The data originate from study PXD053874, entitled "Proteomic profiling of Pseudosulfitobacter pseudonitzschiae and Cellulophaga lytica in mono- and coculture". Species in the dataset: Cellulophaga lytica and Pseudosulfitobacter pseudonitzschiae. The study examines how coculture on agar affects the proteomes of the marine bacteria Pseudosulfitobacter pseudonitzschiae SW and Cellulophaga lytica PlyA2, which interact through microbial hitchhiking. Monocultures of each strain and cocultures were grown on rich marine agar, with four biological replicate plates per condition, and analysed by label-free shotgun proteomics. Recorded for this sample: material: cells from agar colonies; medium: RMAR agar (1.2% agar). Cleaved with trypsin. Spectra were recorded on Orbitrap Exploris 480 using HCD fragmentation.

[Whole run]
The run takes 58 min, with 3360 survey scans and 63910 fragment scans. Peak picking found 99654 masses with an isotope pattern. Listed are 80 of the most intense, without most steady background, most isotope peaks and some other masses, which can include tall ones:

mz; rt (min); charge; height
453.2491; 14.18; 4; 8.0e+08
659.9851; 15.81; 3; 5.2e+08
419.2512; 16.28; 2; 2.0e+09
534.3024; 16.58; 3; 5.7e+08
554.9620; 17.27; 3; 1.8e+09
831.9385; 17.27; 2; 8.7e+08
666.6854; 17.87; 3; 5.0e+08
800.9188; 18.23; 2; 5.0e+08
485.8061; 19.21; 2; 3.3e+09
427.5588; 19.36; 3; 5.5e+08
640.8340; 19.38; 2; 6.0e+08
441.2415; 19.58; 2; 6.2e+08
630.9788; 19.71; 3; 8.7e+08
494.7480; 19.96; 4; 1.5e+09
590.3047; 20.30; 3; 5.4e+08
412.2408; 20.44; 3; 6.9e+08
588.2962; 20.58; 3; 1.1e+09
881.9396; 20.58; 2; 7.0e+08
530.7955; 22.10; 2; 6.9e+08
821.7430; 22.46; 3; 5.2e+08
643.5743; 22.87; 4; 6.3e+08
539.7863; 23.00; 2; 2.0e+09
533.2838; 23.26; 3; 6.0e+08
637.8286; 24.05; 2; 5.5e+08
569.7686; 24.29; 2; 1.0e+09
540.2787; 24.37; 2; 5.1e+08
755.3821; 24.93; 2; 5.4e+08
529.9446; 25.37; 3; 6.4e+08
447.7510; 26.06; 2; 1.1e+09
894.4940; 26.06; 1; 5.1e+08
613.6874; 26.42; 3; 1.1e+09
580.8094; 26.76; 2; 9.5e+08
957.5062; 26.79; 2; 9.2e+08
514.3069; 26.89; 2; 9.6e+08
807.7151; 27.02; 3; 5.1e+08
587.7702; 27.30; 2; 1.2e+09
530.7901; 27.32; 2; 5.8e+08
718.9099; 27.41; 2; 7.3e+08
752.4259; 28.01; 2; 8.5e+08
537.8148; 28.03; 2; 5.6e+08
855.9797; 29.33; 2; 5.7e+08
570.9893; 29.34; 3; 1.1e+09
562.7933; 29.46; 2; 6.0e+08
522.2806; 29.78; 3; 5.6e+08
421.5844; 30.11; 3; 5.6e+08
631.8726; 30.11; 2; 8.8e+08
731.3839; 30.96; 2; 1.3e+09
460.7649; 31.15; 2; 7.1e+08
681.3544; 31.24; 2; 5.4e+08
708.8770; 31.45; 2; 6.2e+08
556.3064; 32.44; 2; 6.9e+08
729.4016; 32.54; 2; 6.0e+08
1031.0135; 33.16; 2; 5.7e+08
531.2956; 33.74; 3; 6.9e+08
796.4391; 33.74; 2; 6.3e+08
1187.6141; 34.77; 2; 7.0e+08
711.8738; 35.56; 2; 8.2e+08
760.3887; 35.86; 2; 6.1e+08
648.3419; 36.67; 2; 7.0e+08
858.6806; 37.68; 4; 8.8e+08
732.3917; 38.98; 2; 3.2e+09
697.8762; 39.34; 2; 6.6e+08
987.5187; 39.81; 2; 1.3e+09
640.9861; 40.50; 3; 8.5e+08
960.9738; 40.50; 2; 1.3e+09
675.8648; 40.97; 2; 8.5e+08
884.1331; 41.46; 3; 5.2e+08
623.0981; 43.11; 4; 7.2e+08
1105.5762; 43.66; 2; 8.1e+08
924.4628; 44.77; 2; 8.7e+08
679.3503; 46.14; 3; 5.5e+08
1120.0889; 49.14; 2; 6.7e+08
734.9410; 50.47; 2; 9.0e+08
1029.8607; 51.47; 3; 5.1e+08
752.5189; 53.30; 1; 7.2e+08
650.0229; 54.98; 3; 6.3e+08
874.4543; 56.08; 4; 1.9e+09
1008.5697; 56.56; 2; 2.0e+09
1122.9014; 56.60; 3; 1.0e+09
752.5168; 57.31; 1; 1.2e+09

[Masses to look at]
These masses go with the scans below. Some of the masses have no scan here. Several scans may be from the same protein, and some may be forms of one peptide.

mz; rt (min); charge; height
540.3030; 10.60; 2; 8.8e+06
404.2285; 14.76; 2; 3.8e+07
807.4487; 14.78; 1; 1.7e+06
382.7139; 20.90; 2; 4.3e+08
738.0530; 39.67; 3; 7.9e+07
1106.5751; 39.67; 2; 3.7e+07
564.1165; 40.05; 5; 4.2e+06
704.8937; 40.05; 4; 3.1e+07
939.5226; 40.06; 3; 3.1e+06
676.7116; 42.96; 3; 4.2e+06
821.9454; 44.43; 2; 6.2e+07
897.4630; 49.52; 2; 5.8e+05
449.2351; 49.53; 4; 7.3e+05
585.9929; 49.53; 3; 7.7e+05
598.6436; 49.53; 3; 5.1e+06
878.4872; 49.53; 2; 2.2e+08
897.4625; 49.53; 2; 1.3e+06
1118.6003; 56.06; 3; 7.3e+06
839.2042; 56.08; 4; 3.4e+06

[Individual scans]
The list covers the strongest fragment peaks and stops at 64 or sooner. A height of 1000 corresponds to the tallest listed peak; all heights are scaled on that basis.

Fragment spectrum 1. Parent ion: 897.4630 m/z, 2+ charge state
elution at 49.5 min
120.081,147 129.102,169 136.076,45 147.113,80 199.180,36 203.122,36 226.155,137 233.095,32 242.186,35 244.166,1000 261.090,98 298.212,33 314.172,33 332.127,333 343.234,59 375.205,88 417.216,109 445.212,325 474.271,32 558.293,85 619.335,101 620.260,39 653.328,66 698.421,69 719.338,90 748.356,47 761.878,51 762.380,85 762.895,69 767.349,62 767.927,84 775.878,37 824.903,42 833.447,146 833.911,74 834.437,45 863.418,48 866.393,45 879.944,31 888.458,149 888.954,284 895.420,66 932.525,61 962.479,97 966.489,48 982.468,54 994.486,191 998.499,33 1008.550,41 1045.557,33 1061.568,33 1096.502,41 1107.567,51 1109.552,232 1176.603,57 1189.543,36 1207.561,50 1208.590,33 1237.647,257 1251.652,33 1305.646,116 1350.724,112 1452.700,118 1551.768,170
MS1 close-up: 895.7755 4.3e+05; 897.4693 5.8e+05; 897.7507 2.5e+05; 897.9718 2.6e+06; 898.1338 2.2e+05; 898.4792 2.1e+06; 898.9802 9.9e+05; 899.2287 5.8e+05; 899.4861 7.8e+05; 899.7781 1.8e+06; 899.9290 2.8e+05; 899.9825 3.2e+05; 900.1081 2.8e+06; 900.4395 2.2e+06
Proposed peptides:
  LFNVIGDAIDGLGNLPK with a calcium ion in place of two protons (+37.947 Da) (unlocalised) - 40%
Source protein: ATP synthase subunit beta (atpD, F0RER9), if the peptide is right
Ion assignments: y1 = 147.11, y2 = 244.17, y7 = 698.42, y12 = 1207.56, b3 = 375.21, b4 = 474.27, b10 = 1096.50, y1-18 = 129.10, y2-18 = 226.16, y12-18 = 1189.54, p-18(2+) = 888.46, p-17(2+) = 888.95, imm(F) = 120.08

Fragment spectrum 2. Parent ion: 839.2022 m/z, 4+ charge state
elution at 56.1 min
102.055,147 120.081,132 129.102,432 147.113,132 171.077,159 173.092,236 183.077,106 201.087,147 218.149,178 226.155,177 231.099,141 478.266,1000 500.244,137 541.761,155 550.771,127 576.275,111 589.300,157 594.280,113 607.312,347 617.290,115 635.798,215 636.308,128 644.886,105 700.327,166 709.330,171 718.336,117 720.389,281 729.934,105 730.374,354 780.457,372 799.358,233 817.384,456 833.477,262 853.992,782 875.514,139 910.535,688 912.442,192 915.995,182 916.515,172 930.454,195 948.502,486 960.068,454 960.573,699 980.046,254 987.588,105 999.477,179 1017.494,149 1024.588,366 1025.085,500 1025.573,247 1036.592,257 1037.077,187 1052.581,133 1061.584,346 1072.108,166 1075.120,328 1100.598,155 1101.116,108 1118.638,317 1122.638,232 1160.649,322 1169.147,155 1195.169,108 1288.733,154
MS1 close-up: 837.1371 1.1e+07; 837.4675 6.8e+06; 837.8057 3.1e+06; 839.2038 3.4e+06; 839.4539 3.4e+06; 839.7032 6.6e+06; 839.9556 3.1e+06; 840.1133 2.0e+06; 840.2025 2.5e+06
Proposed peptides:
  EAPKFEDLSTSTEVLFTGIKVIDLIEPYAK - 99%
Source protein: ATP synthase subunit beta (atpD, F0RER9)
Ion assignments: y1 = 147.11, y2 = 218.15, y4 = 478.27, y5 = 607.31, y6 = 720.39, y7 = 833.48, y8 = 948.50, y9 = 1061.58, y10 = 1160.65, y11 = 1288.73, y11(2+) = 644.89, y13(2+) = 729.93, y14(2+) = 780.46, y15(2+) = 853.99, y16(2+) = 910.54, y17(2+) = 960.07, y18(2+) = 1024.59, y19(2+) = 1075.12, y20(2+) = 1118.64, y21(2+) = 1169.15, b2 = 201.09, b7 = 817.38, b8 = 930.45, b9 = 1017.49, b13(2+) = 718.34, y1-18 = 129.10, y5-18 = 589.30, b2-18 = 183.08, b7-18 = 799.36, b8-18 = 912.44, b9-18 = 999.48, b9-18(2+) = 500.24, b10-18(2+) = 550.77, b11-18(2+) = 594.28, b13-18(2+) = 709.33, a1 = 102.06, a2 = 173.09, internal-PK = 226.16, internal-TE = 231.10, internal-PKFED = 617.29, internal-PKFEDL = 730.37, imm(F) = 120.08, y17(2+) M+1 = 960.57, y18(2+) M+1 = 1025.09

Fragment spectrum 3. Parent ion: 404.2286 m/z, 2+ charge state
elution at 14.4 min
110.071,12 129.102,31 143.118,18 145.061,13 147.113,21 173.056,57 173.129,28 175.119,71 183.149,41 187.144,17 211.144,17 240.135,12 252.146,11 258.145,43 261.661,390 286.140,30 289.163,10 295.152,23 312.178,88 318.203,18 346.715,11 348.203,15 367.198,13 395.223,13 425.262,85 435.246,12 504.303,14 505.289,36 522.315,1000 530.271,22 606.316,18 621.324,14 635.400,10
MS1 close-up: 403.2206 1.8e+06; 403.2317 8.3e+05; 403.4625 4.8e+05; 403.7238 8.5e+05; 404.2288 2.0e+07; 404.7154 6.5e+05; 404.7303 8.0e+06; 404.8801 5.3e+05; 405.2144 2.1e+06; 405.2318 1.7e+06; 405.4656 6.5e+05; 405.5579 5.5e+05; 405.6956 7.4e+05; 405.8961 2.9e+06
Proposed peptides:
  DGLPIHR - 99%
Source protein: ATP synthase subunit beta (atpD, F0RER9)
Ion assignments: y1 = 175.12, y2 = 312.18, y3 = 425.26, y4 = 522.32, y4(2+) = 261.66, y5 = 635.40, y5(2+) = 318.20, y6(2+) = 346.72, b2 = 173.06, b3 = 286.14, y2-17 = 295.15, y4-18 = 504.30, y4-17 = 505.29, a2 = 145.06, a3 = 258.15, p-18(2+) = 395.22, internal-LP-28 = 183.15, internal-LP = 211.14, internal-PIH = 348.20, imm(H) = 110.07

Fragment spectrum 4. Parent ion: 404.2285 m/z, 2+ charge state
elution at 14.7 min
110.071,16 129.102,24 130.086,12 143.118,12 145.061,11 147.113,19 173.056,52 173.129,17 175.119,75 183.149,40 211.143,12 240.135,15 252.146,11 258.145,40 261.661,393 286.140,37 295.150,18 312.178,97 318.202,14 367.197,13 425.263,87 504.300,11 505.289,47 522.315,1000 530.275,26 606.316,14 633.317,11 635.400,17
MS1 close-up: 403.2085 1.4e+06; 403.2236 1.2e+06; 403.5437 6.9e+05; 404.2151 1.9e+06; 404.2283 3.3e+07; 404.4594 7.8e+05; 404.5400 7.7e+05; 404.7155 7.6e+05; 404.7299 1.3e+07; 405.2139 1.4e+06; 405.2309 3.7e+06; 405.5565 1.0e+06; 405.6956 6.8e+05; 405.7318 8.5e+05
The same precursor as scan 3 and at about the same time. The peaks in common include scan 3's b3, y1, y2, y3, y4, y4(2+), y5 and y5(2+).
Proposed peptides:
  DGLPIHR - 99%
Source protein: ATP synthase subunit beta (atpD, F0RER9)
Ion assignments: y1 = 175.12, y2 = 312.18, y3 = 425.26, y4 = 522.32, y4(2+) = 261.66, y5 = 635.40, y5(2+) = 318.20, b2 = 173.06, b3 = 286.14, y2-17 = 295.15, y4-17 = 505.29, a2 = 145.06, a3 = 258.15, internal-LP-28 = 183.15, internal-LP = 211.14, imm(H) = 110.07

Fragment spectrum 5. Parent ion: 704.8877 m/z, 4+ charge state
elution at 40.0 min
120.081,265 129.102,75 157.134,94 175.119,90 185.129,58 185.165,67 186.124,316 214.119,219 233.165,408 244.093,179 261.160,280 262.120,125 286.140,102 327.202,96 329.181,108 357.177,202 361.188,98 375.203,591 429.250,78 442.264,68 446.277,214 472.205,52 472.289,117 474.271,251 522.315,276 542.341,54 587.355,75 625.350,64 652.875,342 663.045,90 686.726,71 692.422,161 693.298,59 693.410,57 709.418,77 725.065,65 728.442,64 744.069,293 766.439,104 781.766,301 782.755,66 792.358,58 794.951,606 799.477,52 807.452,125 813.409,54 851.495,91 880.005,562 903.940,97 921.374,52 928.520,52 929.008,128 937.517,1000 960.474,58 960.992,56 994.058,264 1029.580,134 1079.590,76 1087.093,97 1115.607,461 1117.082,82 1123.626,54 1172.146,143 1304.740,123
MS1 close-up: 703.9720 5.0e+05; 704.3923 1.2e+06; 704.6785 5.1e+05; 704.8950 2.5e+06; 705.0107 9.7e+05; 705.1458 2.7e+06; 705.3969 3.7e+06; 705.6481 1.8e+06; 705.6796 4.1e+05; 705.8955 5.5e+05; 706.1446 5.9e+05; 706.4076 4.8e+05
Proposed peptides:
  LFNVIGDAIDGLGNLPKSGKDGLPIHR - 90%
Source protein: ATP synthase subunit beta (atpD, F0RER9)
Ion assignments: y1 = 175.12, y4 = 522.32, y6 = 692.42, y7 = 807.45, y10 = 1079.59, y12 = 1304.74, y12(2+) = 652.88, y13(2+) = 709.42, y14(2+) = 766.44, y15(2+) = 794.95, y16(2+) = 851.50, y17(2+) = 880.01, y18(2+) = 937.52, y18(3+) = 625.35, y19(2+) = 994.06, y19(3+) = 663.05, y20(2+) = 1029.58, y20(3+) = 686.73, y21(2+) = 1087.09, y21(3+) = 725.07, y22(2+) = 1115.61, y22(3+) = 744.07, y23(2+) = 1172.15, y23(3+) = 781.77, b2 = 261.16, b3 = 375.20, b4 = 474.27, b5 = 587.36, y18-18(2+) = 928.52, y18-17(2+) = 929.01, b8-17 = 813.41, a2 = 233.17, a4 = 446.28, internal-AI-28 = 157.13, internal-AI = 185.13, internal-GK = 186.12, internal-NV = 214.12, internal-GDA = 244.09, internal-FN = 262.12, internal-IGD = 286.14, internal-NVI = 327.20, internal-IGDA = 357.18, internal-FNV = 361.19, imm(F) = 120.08

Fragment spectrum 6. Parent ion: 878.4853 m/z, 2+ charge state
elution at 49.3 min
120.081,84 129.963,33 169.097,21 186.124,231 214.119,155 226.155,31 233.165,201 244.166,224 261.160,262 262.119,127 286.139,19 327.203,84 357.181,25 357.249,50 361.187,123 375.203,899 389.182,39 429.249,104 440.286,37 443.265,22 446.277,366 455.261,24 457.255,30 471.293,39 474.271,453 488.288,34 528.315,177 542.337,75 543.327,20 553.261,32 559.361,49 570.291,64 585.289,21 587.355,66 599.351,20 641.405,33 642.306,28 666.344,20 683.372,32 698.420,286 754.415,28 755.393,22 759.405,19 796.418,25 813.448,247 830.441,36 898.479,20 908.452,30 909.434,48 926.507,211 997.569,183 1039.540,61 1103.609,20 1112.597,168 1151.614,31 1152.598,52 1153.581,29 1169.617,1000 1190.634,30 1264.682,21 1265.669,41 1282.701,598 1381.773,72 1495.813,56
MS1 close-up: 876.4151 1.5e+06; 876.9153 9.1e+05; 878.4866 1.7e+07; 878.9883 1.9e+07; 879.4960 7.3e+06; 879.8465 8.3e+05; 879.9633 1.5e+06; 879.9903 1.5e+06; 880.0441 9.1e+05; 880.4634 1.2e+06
Compared with scan 5, the neutral mass is about 1060.57 Da lighter. The peaks in common include that scan's b2, b3, b4 and b5.
Proposed peptides:
  LFNVIGDAIDGLGNLPK - 99%
Source protein: ATP synthase subunit beta (atpD, F0RER9)
Ion assignments: y2 = 244.17, y3 = 357.25, y4 = 471.29, y5 = 528.32, y6 = 641.41, y7 = 698.42, y8 = 813.45, y10 = 997.57, y11 = 1112.60, y12 = 1169.62, y13 = 1282.70, y14 = 1381.77, y15 = 1495.81, b2 = 261.16, b3 = 375.20, b4 = 474.27, b5 = 587.36, b7 = 759.41, b8 = 830.44, y2-18 = 226.16, y8-17 = 796.42, y9-17(2+) = 455.26, y12-18 = 1151.61, y12-17 = 1152.60, y13-18 = 1264.68, y13-17 = 1265.67, b9-17 = 926.51, a2 = 233.17, a4 = 446.28, a5 = 559.36, internal-NV-28 = 186.12, internal-NV = 214.12, internal-FN = 262.12, internal-IGD = 286.14, internal-NVI = 327.20, internal-FNV = 361.19, imm(F) = 120.08

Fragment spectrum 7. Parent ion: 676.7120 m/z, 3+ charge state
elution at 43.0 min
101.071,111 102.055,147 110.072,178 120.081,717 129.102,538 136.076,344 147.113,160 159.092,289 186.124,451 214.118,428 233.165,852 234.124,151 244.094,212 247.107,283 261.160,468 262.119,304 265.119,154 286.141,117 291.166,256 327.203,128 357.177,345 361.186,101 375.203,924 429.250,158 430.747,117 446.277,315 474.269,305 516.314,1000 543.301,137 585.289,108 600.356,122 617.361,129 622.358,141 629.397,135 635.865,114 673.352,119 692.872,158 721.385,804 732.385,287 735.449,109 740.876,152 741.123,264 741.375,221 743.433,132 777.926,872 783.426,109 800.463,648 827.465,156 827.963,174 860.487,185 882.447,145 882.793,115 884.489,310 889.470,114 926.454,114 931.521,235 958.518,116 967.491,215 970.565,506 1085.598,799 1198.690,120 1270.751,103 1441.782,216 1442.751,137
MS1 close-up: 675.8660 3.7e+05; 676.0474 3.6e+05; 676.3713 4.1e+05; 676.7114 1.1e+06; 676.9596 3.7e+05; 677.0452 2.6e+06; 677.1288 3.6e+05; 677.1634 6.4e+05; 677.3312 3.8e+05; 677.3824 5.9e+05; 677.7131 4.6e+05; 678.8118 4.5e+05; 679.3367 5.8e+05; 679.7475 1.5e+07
Against scan 6, the neutral mass is about 272.16 Da heavier. Shared peaks include that scan's b2, b3 and b4. Moved by the same mass: that scan's y2 to 516.31 (y5 here), y3 to 629.40 (y6 here), y5 to 800.46 (y8 here), y7 to 970.57 (y10 here), y8 to 1085.60 (y11 here).
Proposed peptides:
  LFNVIGDAIDGLGNLPKSGK - 99%
Source protein: ATP synthase subunit beta (atpD, F0RER9)
Ion assignments: y1 = 147.11, y3 = 291.17, y5 = 516.31, y6 = 629.40, y7 = 743.43, y8 = 800.46, y10 = 970.57, y11 = 1085.60, y11(2+) = 543.30, y12 = 1198.69, y14(2+) = 692.87, y15 = 1441.78, y15(2+) = 721.39, y16(2+) = 777.93, y17(2+) = 827.47, y18(2+) = 884.49, b2 = 261.16, b3 = 375.20, b4 = 474.27, y1-18 = 129.10, y2-18 = 186.12, y8-17 = 783.43, b17-18(2+) = 860.49, a2 = 233.17, a4 = 446.28, internal-NV = 214.12, internal-FN-28 = 234.12, internal-GDA = 244.09, internal-FN = 262.12, internal-IGD = 286.14, internal-NVI = 327.20, internal-IGDA = 357.18, internal-FNV = 361.19, imm(F) = 120.08, y17(2+) M+1 = 827.96

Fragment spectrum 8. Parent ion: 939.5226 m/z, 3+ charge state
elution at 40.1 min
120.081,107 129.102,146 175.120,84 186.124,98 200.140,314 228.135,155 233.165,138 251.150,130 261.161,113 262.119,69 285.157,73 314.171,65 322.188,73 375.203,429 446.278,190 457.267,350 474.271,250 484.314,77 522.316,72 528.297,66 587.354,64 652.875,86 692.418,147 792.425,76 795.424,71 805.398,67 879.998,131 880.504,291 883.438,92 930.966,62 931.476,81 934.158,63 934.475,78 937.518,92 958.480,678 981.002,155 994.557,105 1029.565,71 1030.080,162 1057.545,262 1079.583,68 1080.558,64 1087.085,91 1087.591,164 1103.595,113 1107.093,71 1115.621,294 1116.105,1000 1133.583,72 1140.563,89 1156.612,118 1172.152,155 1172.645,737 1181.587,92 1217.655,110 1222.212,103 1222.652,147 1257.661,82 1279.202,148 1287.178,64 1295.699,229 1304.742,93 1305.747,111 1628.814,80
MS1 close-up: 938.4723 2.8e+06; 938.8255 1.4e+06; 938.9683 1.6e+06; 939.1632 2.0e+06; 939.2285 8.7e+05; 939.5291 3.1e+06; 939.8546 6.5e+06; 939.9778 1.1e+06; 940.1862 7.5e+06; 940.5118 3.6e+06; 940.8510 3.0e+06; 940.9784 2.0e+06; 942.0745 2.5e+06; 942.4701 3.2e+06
The same neutral mass as scan 5, at another charge and at about the same time. Recurring here: scan 5's y12, y12(2+), y17(2+), y18(2+), y20(2+), y21(2+), y22(2+) and y23(2+).
Proposed peptides:
  LFNVIGDAIDGLGNLPKSGKDGLPIHR - 99%
Source protein: ATP synthase subunit beta (atpD, F0RER9)
Ion assignments: y1 = 175.12, y4 = 522.32, y6 = 692.42, y10 = 1079.58, y12 = 1304.74, y12(2+) = 652.88, y17(2+) = 880.00, y18(2+) = 937.52, y20(2+) = 1029.57, y21(2+) = 1087.09, y22(2+) = 1115.62, y23(2+) = 1172.15, b2 = 261.16, b3 = 375.20, b4 = 474.27, b5 = 587.35, y22-17(2+) = 1107.09, a2 = 233.17, a4 = 446.28, internal-GLG = 228.14, internal-LGN = 285.16, imm(F) = 120.08, y21(2+) M+1 = 1087.59, y12 M+1 = 1305.75

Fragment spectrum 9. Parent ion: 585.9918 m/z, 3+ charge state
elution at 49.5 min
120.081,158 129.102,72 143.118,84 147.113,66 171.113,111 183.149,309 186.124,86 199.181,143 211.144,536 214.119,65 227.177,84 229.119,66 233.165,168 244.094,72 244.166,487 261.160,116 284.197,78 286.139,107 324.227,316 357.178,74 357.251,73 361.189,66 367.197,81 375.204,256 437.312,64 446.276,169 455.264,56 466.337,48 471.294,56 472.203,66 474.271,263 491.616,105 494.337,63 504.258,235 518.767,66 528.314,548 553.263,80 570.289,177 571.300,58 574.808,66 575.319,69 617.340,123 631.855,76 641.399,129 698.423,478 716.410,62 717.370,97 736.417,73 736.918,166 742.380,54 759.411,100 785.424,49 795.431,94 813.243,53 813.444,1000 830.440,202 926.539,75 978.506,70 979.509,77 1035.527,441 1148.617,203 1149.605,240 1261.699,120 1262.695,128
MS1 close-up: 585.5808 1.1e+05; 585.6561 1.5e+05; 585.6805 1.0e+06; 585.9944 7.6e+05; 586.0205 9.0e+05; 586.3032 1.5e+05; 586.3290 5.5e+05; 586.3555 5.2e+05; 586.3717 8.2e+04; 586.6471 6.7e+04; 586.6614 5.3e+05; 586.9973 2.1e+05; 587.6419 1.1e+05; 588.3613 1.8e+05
The same neutral mass as scan 6, in a different charge state and at about the same time. The peaks in common include that scan's b8, y2, y3, y4, y5, y6, y7 and y8.
Proposed peptides:
  LFNVIGDAIDGLGNLPK - 99%
Source protein: ATP synthase subunit beta (atpD, F0RER9)
Ion assignments: y1 = 147.11, y2 = 244.17, y3 = 357.25, y4 = 471.29, y5 = 528.31, y6 = 641.40, y7 = 698.42, y8 = 813.44, y9 = 926.54, b2 = 261.16, b3 = 375.20, b4 = 474.27, b7 = 759.41, b8 = 830.44, y1-18 = 129.10, y8-18 = 795.43, y9-17(2+) = 455.26, b7-17 = 742.38, a2 = 233.17, a4 = 446.28, internal-LP-28 = 183.15, internal-NV-28 = 186.12, internal-LP = 211.14, internal-NV = 214.12, internal-ID = 229.12, internal-GDA = 244.09, internal-IGD = 286.14, internal-IGDA = 357.18, internal-FNV = 361.19, imm(F) = 120.08
Probably mixed in: LGIPLIIGFDVIHGYK (3+, m/z 585.68): b2 = 171.11, b3 = 284.20, y3 = 367.20, b5 = 494.34, y4 = 504.26, y5 = 617.34, y6 = 716.41, y8 = 978.51, y9 = 1035.53, y10 = 1148.62, y11 = 1261.70

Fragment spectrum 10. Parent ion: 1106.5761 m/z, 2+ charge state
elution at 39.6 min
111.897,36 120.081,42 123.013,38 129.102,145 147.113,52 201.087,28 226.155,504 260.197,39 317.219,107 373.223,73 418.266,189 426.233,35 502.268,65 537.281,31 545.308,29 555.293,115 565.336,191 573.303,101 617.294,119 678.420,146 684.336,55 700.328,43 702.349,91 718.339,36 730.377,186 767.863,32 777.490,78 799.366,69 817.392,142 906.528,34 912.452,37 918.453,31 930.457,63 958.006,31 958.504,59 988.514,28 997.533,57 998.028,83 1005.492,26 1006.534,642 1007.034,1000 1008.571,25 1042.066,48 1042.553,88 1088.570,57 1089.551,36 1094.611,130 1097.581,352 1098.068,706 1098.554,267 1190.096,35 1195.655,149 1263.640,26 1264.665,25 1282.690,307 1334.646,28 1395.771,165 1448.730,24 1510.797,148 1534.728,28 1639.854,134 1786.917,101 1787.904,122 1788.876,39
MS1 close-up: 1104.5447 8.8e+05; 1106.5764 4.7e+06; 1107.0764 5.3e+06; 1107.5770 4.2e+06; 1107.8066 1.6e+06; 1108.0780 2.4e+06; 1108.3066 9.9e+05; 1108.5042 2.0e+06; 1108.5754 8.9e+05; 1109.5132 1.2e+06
Against scan 2, the neutral mass is about 1141.64 Da lighter. Shared peaks include that scan's b2, b8, b13(2+) and y1.
Proposed peptides:
  EAPKFEDLSTSTEVLFTGIK - 99%
Source protein: ATP synthase subunit beta (atpD, F0RER9)
Ion assignments: y1 = 147.11, y2 = 260.20, y3 = 317.22, y4 = 418.27, y5 = 565.34, y6 = 678.42, y7 = 777.49, y8 = 906.53, y10 = 1094.61, y11 = 1195.66, y12 = 1282.69, y13 = 1395.77, y14 = 1510.80, y15 = 1639.85, y16 = 1786.92, y17(2+) = 958.01, y18(2+) = 1006.53, y19(2+) = 1042.07, b2 = 201.09, b4 = 426.23, b5 = 573.30, b6 = 702.35, b8 = 930.46, b13(2+) = 718.34, b14 = 1534.73, b14(2+) = 767.86, y1-18 = 129.10, y12-18 = 1264.67, y18-18(2+) = 997.53, y18-17(2+) = 998.03, b5-18 = 555.29, b6-18 = 684.34, b7-18 = 799.37, b8-18 = 912.45, a5 = 545.31, p-18(2+) = 1097.58, p-17(2+) = 1098.07, internal-PK = 226.16, internal-PKF = 373.22, internal-PKFE = 502.27, internal-PKFED = 617.29, internal-PKFEDL = 730.38, imm(F) = 120.08, y17(2+) M+1 = 958.50, y18(2+) M+1 = 1007.03

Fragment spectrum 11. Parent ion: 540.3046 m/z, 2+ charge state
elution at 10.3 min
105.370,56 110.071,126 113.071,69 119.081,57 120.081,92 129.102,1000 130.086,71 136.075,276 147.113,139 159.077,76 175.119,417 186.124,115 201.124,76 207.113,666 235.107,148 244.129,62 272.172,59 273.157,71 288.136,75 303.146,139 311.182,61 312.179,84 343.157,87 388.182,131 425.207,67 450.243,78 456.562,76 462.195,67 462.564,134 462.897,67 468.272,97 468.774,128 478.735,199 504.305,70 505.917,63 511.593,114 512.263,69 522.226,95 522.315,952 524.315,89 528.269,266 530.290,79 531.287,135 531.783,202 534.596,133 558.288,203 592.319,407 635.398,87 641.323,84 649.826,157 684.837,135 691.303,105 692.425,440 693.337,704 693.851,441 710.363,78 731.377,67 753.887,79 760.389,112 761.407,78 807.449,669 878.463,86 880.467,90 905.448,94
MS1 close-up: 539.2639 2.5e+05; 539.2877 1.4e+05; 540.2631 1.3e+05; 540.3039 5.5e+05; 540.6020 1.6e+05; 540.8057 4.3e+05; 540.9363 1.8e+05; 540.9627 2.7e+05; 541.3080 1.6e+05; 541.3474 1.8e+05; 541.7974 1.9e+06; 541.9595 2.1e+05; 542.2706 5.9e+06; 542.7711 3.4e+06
Relative to scan 3, this peptide measures about 272.15 Da heavier. Shared peaks include scan 3's y1, y2, y4 and y5. Moved by the same mass: that scan's b3 to 558.29 (b6 here).
Proposed peptides:
  SGKDGLPIHR - 99%
Source protein: ATP synthase subunit beta (atpD, F0RER9)
Ion assignments: y1 = 175.12, y2 = 312.18, y4 = 522.32, y5 = 635.40, y6 = 692.43, y7 = 807.45, y8(2+) = 468.27, b3 = 273.16, b4 = 388.18, b6 = 558.29, y4-18 = 504.31, a6 = 530.29, p-18(2+) = 531.29, p-17(2+) = 531.78, imm(H) = 110.07

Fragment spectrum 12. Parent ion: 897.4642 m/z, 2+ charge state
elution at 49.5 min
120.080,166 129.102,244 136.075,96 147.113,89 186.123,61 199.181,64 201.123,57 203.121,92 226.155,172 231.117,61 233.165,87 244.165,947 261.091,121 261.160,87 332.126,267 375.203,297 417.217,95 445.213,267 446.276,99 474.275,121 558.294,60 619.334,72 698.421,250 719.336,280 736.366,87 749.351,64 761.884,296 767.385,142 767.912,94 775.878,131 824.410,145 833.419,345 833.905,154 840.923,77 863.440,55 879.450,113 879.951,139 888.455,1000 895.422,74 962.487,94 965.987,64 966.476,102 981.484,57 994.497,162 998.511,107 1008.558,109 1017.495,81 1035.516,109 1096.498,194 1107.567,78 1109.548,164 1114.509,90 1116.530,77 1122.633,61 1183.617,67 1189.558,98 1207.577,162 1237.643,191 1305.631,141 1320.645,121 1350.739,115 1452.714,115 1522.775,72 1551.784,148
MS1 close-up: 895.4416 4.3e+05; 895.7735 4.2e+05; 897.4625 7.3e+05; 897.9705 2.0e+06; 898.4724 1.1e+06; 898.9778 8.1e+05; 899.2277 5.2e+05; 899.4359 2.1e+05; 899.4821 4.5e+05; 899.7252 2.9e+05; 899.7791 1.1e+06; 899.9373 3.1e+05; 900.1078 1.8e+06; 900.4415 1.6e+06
Against scan 6, this peptide measures about 37.96 Da heavier. Shared peaks include scan 6's b2, b3, b4, y2 and y7. Moved by the same mass: that scan's y10 to 1035.52, y12 to 1207.58, y13 to 1320.65.
Proposed peptides:
  LFNVIGDAIDGLGNLPK + a calcium ion in place of two protons (+37.947 Da) (site open) - 90%
Source protein: ATP synthase subunit beta (atpD, F0RER9)
Ion assignments: y1 = 147.11, y2 = 244.17, y7 = 698.42, y10 = 1035.52, y12 = 1207.58, y13 = 1320.65, y15(2+) = 767.39, y16(2+) = 840.92, b2 = 261.16, b3 = 375.20, b4 = 474.28, b10 = 1096.50, y1-18 = 129.10, y2-18 = 226.16, y10-18 = 1017.50, y12-18 = 1189.56, a2 = 233.17, a4 = 446.28, p-18(2+) = 888.46, imm(F) = 120.08

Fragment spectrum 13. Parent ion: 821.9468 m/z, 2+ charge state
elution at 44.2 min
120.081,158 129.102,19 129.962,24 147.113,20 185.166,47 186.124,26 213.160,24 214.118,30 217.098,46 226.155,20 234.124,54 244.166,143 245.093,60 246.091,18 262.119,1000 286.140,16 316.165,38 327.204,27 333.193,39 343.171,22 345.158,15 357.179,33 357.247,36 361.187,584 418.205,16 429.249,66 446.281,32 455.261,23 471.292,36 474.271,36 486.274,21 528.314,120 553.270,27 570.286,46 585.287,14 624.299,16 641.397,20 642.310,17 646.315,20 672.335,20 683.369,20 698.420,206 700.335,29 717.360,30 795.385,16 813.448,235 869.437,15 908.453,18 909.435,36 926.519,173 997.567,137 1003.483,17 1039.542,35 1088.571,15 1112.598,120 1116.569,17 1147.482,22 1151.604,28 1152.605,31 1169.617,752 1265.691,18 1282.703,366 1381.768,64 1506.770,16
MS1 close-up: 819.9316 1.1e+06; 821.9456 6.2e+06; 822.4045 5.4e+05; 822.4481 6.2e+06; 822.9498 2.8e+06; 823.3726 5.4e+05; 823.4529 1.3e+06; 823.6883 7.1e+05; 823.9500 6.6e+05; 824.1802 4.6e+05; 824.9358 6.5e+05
Compared with scan 9, this peptide measures about 113.07 Da lighter. The peaks in common include that scan's y1, y2, y3, y4, y5, y6, y7 and y8. Shifted by that mass: scan 9's b4 to 361.19 (b3 here), b8 to 717.36 (b7 here).
Proposed peptides:
  FNVIGDAIDGLGNLPK - 99%
Source protein: ATP synthase subunit beta (atpD, F0RER9)
Ion assignments: y1 = 147.11, y2 = 244.17, y3 = 357.25, y4 = 471.29, y5 = 528.31, y6 = 641.40, y7 = 698.42, y8 = 813.45, y10 = 997.57, y11 = 1112.60, y12 = 1169.62, y13 = 1282.70, y14 = 1381.77, b2 = 262.12, b3 = 361.19, b4 = 474.27, b6 = 646.32, b7 = 717.36, y1-18 = 129.10, y2-18 = 226.16, y9-17(2+) = 455.26, y12-18 = 1151.60, b2-17 = 245.09, b7-17 = 700.34, a2 = 234.12, a3 = 333.19, internal-VI-28 = 185.17, internal-NV-28 = 186.12, internal-VI = 213.16, internal-NV = 214.12, internal-IGD = 286.14, internal-NVI = 327.20, internal-IGDA = 357.18, imm(F) = 120.08, y12-18 M+1 = 1152.61

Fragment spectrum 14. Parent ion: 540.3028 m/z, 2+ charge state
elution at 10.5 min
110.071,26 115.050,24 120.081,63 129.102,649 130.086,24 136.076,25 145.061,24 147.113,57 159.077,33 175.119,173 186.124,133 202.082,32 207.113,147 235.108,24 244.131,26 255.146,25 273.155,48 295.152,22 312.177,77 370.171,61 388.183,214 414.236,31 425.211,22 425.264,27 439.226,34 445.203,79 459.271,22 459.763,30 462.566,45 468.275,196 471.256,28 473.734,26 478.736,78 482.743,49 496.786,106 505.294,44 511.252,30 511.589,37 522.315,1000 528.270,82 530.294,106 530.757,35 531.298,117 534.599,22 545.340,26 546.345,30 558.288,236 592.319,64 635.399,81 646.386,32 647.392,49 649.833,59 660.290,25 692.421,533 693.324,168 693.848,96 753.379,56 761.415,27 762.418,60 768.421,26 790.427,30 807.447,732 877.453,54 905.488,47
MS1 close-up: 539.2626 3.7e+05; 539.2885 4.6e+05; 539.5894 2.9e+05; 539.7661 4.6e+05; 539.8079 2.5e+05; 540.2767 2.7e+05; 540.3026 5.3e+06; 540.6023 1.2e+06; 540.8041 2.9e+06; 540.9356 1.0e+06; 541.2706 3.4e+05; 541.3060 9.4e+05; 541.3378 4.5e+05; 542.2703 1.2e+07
Same precursor as scan 11 and at about the same time. Recurring here: that scan's b6, y1, y2, y4, y5, y6, y7 and y8(2+).
Proposed peptides:
  SGKDGLPIHR - 99%
Source protein: ATP synthase subunit beta (atpD, F0RER9)
Ion assignments: y1 = 175.12, y2 = 312.18, y3 = 425.26, y4 = 522.32, y5 = 635.40, y6 = 692.42, y7 = 807.45, y8(2+) = 468.28, y9(2+) = 496.79, b2 = 145.06, b3 = 273.16, b4 = 388.18, b5 = 445.20, b6 = 558.29, b8 = 768.42, b9 = 905.49, y2-17 = 295.15, y7-17 = 790.43, y8-18(2+) = 459.27, y8-17(2+) = 459.76, b3-18 = 255.15, b4-18 = 370.17, a6 = 530.29, p-18(2+) = 531.30, internal-GK = 186.12, internal-KD = 244.13, internal-KDGL = 414.24, imm(H) = 110.07

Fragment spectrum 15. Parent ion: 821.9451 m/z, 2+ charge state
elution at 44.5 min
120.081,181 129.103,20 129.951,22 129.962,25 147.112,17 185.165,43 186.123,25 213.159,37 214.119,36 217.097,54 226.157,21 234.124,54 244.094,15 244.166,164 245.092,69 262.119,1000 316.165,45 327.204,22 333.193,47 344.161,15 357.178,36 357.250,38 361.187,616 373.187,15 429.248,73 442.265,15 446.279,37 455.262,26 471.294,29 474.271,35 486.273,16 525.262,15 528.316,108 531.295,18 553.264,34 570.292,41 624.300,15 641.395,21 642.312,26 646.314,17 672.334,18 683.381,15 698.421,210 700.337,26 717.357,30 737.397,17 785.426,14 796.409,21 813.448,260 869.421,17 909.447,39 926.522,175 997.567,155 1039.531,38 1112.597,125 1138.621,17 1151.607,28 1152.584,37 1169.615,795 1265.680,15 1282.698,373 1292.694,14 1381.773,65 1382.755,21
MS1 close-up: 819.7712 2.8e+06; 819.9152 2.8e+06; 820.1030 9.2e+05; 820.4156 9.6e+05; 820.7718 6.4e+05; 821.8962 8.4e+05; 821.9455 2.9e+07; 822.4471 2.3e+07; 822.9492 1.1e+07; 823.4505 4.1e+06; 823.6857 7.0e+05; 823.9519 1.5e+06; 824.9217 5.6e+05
The same precursor as scan 13 and at about the same time. Recurring here: that scan's y6, y7, y8, y10, y11, y12, y13 and y14.
Proposed peptides:
  FNVIGDAIDGLGNLPK - 99%
Source protein: ATP synthase subunit beta (atpD, F0RER9)
Ion assignments: y1 = 147.11, y2 = 244.17, y3 = 357.25, y4 = 471.29, y5 = 528.32, y6 = 641.40, y7 = 698.42, y8 = 813.45, y9 = 926.52, y10 = 997.57, y11 = 1112.60, y12 = 1169.62, y13 = 1282.70, y14 = 1381.77, b2 = 262.12, b3 = 361.19, b4 = 474.27, b5 = 531.30, b6 = 646.31, b7 = 717.36, y1-18 = 129.10, y2-18 = 226.16, y8-17 = 796.41, y9-17(2+) = 455.26, y12-18 = 1151.61, y12-17 = 1152.58, y13-17 = 1265.68, b2-17 = 245.09, b3-17 = 344.16, b7-17 = 700.34, a2 = 234.12, a3 = 333.19, a4 = 446.28, internal-VI-28 = 185.17, internal-NV-28 = 186.12, internal-VI = 213.16, internal-NV = 214.12, internal-GDA = 244.09, internal-NVI = 327.20, internal-IGDA = 357.18, imm(F) = 120.08

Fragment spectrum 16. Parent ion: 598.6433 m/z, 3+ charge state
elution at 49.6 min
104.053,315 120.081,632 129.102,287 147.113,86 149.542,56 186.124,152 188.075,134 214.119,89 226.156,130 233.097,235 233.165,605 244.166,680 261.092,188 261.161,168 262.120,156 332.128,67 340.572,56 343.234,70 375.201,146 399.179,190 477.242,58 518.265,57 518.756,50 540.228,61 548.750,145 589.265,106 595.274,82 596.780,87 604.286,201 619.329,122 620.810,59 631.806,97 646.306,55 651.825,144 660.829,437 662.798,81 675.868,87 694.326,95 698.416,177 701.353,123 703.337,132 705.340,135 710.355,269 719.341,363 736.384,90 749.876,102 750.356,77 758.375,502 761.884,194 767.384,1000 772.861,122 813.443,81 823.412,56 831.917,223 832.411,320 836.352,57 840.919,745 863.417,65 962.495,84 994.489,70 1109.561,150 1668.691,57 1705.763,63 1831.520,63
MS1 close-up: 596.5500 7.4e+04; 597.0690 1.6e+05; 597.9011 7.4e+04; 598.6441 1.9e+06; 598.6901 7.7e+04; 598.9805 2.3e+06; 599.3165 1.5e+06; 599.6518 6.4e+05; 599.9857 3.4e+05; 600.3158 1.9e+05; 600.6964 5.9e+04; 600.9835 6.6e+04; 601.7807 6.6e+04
Same neutral mass as scan 12, in a different charge state and at about the same time. A modification may sit on another residue here, which would move the fragments between the two sites. The peaks in common include scan 12's b2, b3, y1, y2, y7, y15(2+) and y16(2+).
Proposed peptides:
  LFNVIGDAIDGLGNLPK with a calcium ion in place of two protons (+37.947 Da); the site is not settled - 90%
Source protein: ATP synthase subunit beta (atpD, F0RER9)
Ion assignments: y1 = 147.11, y2 = 244.17, y7 = 698.42, y8 = 813.44, y12(2+) = 604.29, y13(2+) = 660.83, y15(2+) = 767.38, y16(2+) = 840.92, b2 = 261.16, b3 = 375.20, y1-18 = 129.10, y2-18 = 226.16, y13-18(2+) = 651.83, y14-18(2+) = 701.35, y15-18(2+) = 758.38, y16-18(2+) = 831.92, y16-17(2+) = 832.41, a2 = 233.17, internal-NV-28 = 186.12, internal-NV = 214.12, internal-FN = 262.12, imm(F) = 120.08

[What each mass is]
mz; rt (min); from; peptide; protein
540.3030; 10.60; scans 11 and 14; SGKDGLPIHR; atpD
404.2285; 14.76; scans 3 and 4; DGLPIHR; atpD
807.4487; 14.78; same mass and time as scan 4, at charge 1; DGLPIHR; atpD
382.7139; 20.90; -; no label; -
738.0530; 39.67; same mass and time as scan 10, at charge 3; EAPKFEDLSTSTEVLFTGIK; atpD
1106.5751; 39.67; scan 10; EAPKFEDLSTSTEVLFTGIK; atpD
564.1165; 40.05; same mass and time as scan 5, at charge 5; LFNVIGDAIDGLGNLPKSGKDGLPIHR; atpD
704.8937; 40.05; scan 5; LFNVIGDAIDGLGNLPKSGKDGLPIHR; atpD
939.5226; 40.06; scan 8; LFNVIGDAIDGLGNLPKSGKDGLPIHR; atpD
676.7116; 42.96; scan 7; LFNVIGDAIDGLGNLPKSGK; atpD
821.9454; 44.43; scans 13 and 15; FNVIGDAIDGLGNLPK; atpD
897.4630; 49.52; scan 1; LFNVIGDAIDGLGNLPK and a calcium ion in place of two protons (+37.947 Da), position not fixed by the fragments (only a guess); atpD, if the peptide is right
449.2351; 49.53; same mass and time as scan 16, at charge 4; LFNVIGDAIDGLGNLPK, carrying a calcium ion in place of two protons (+37.947 Da) at an undetermined site; atpD
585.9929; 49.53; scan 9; LFNVIGDAIDGLGNLPK; atpD
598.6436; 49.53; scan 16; LFNVIGDAIDGLGNLPK plus a calcium ion in place of two protons (+37.947 Da), site not determined; atpD
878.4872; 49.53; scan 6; LFNVIGDAIDGLGNLPK; atpD
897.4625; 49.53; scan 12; LFNVIGDAIDGLGNLPK with a calcium ion in place of two protons (+37.947 Da); the site is not settled; atpD
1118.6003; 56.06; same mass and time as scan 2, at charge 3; EAPKFEDLSTSTEVLFTGIKVIDLIEPYAK; atpD
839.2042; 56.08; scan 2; EAPKFEDLSTSTEVLFTGIKVIDLIEPYAK; atpD

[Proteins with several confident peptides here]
- Scans 2, 3, 4, 5, 6, 7, 8, 9, 10, 11, 12, 13, 14, 15 and 16: 8 peptides of ATP synthase subunit beta (atpD, F0RER9). These scans cover residues 92-148 of its 502 residues. Scan 1 may belong here too.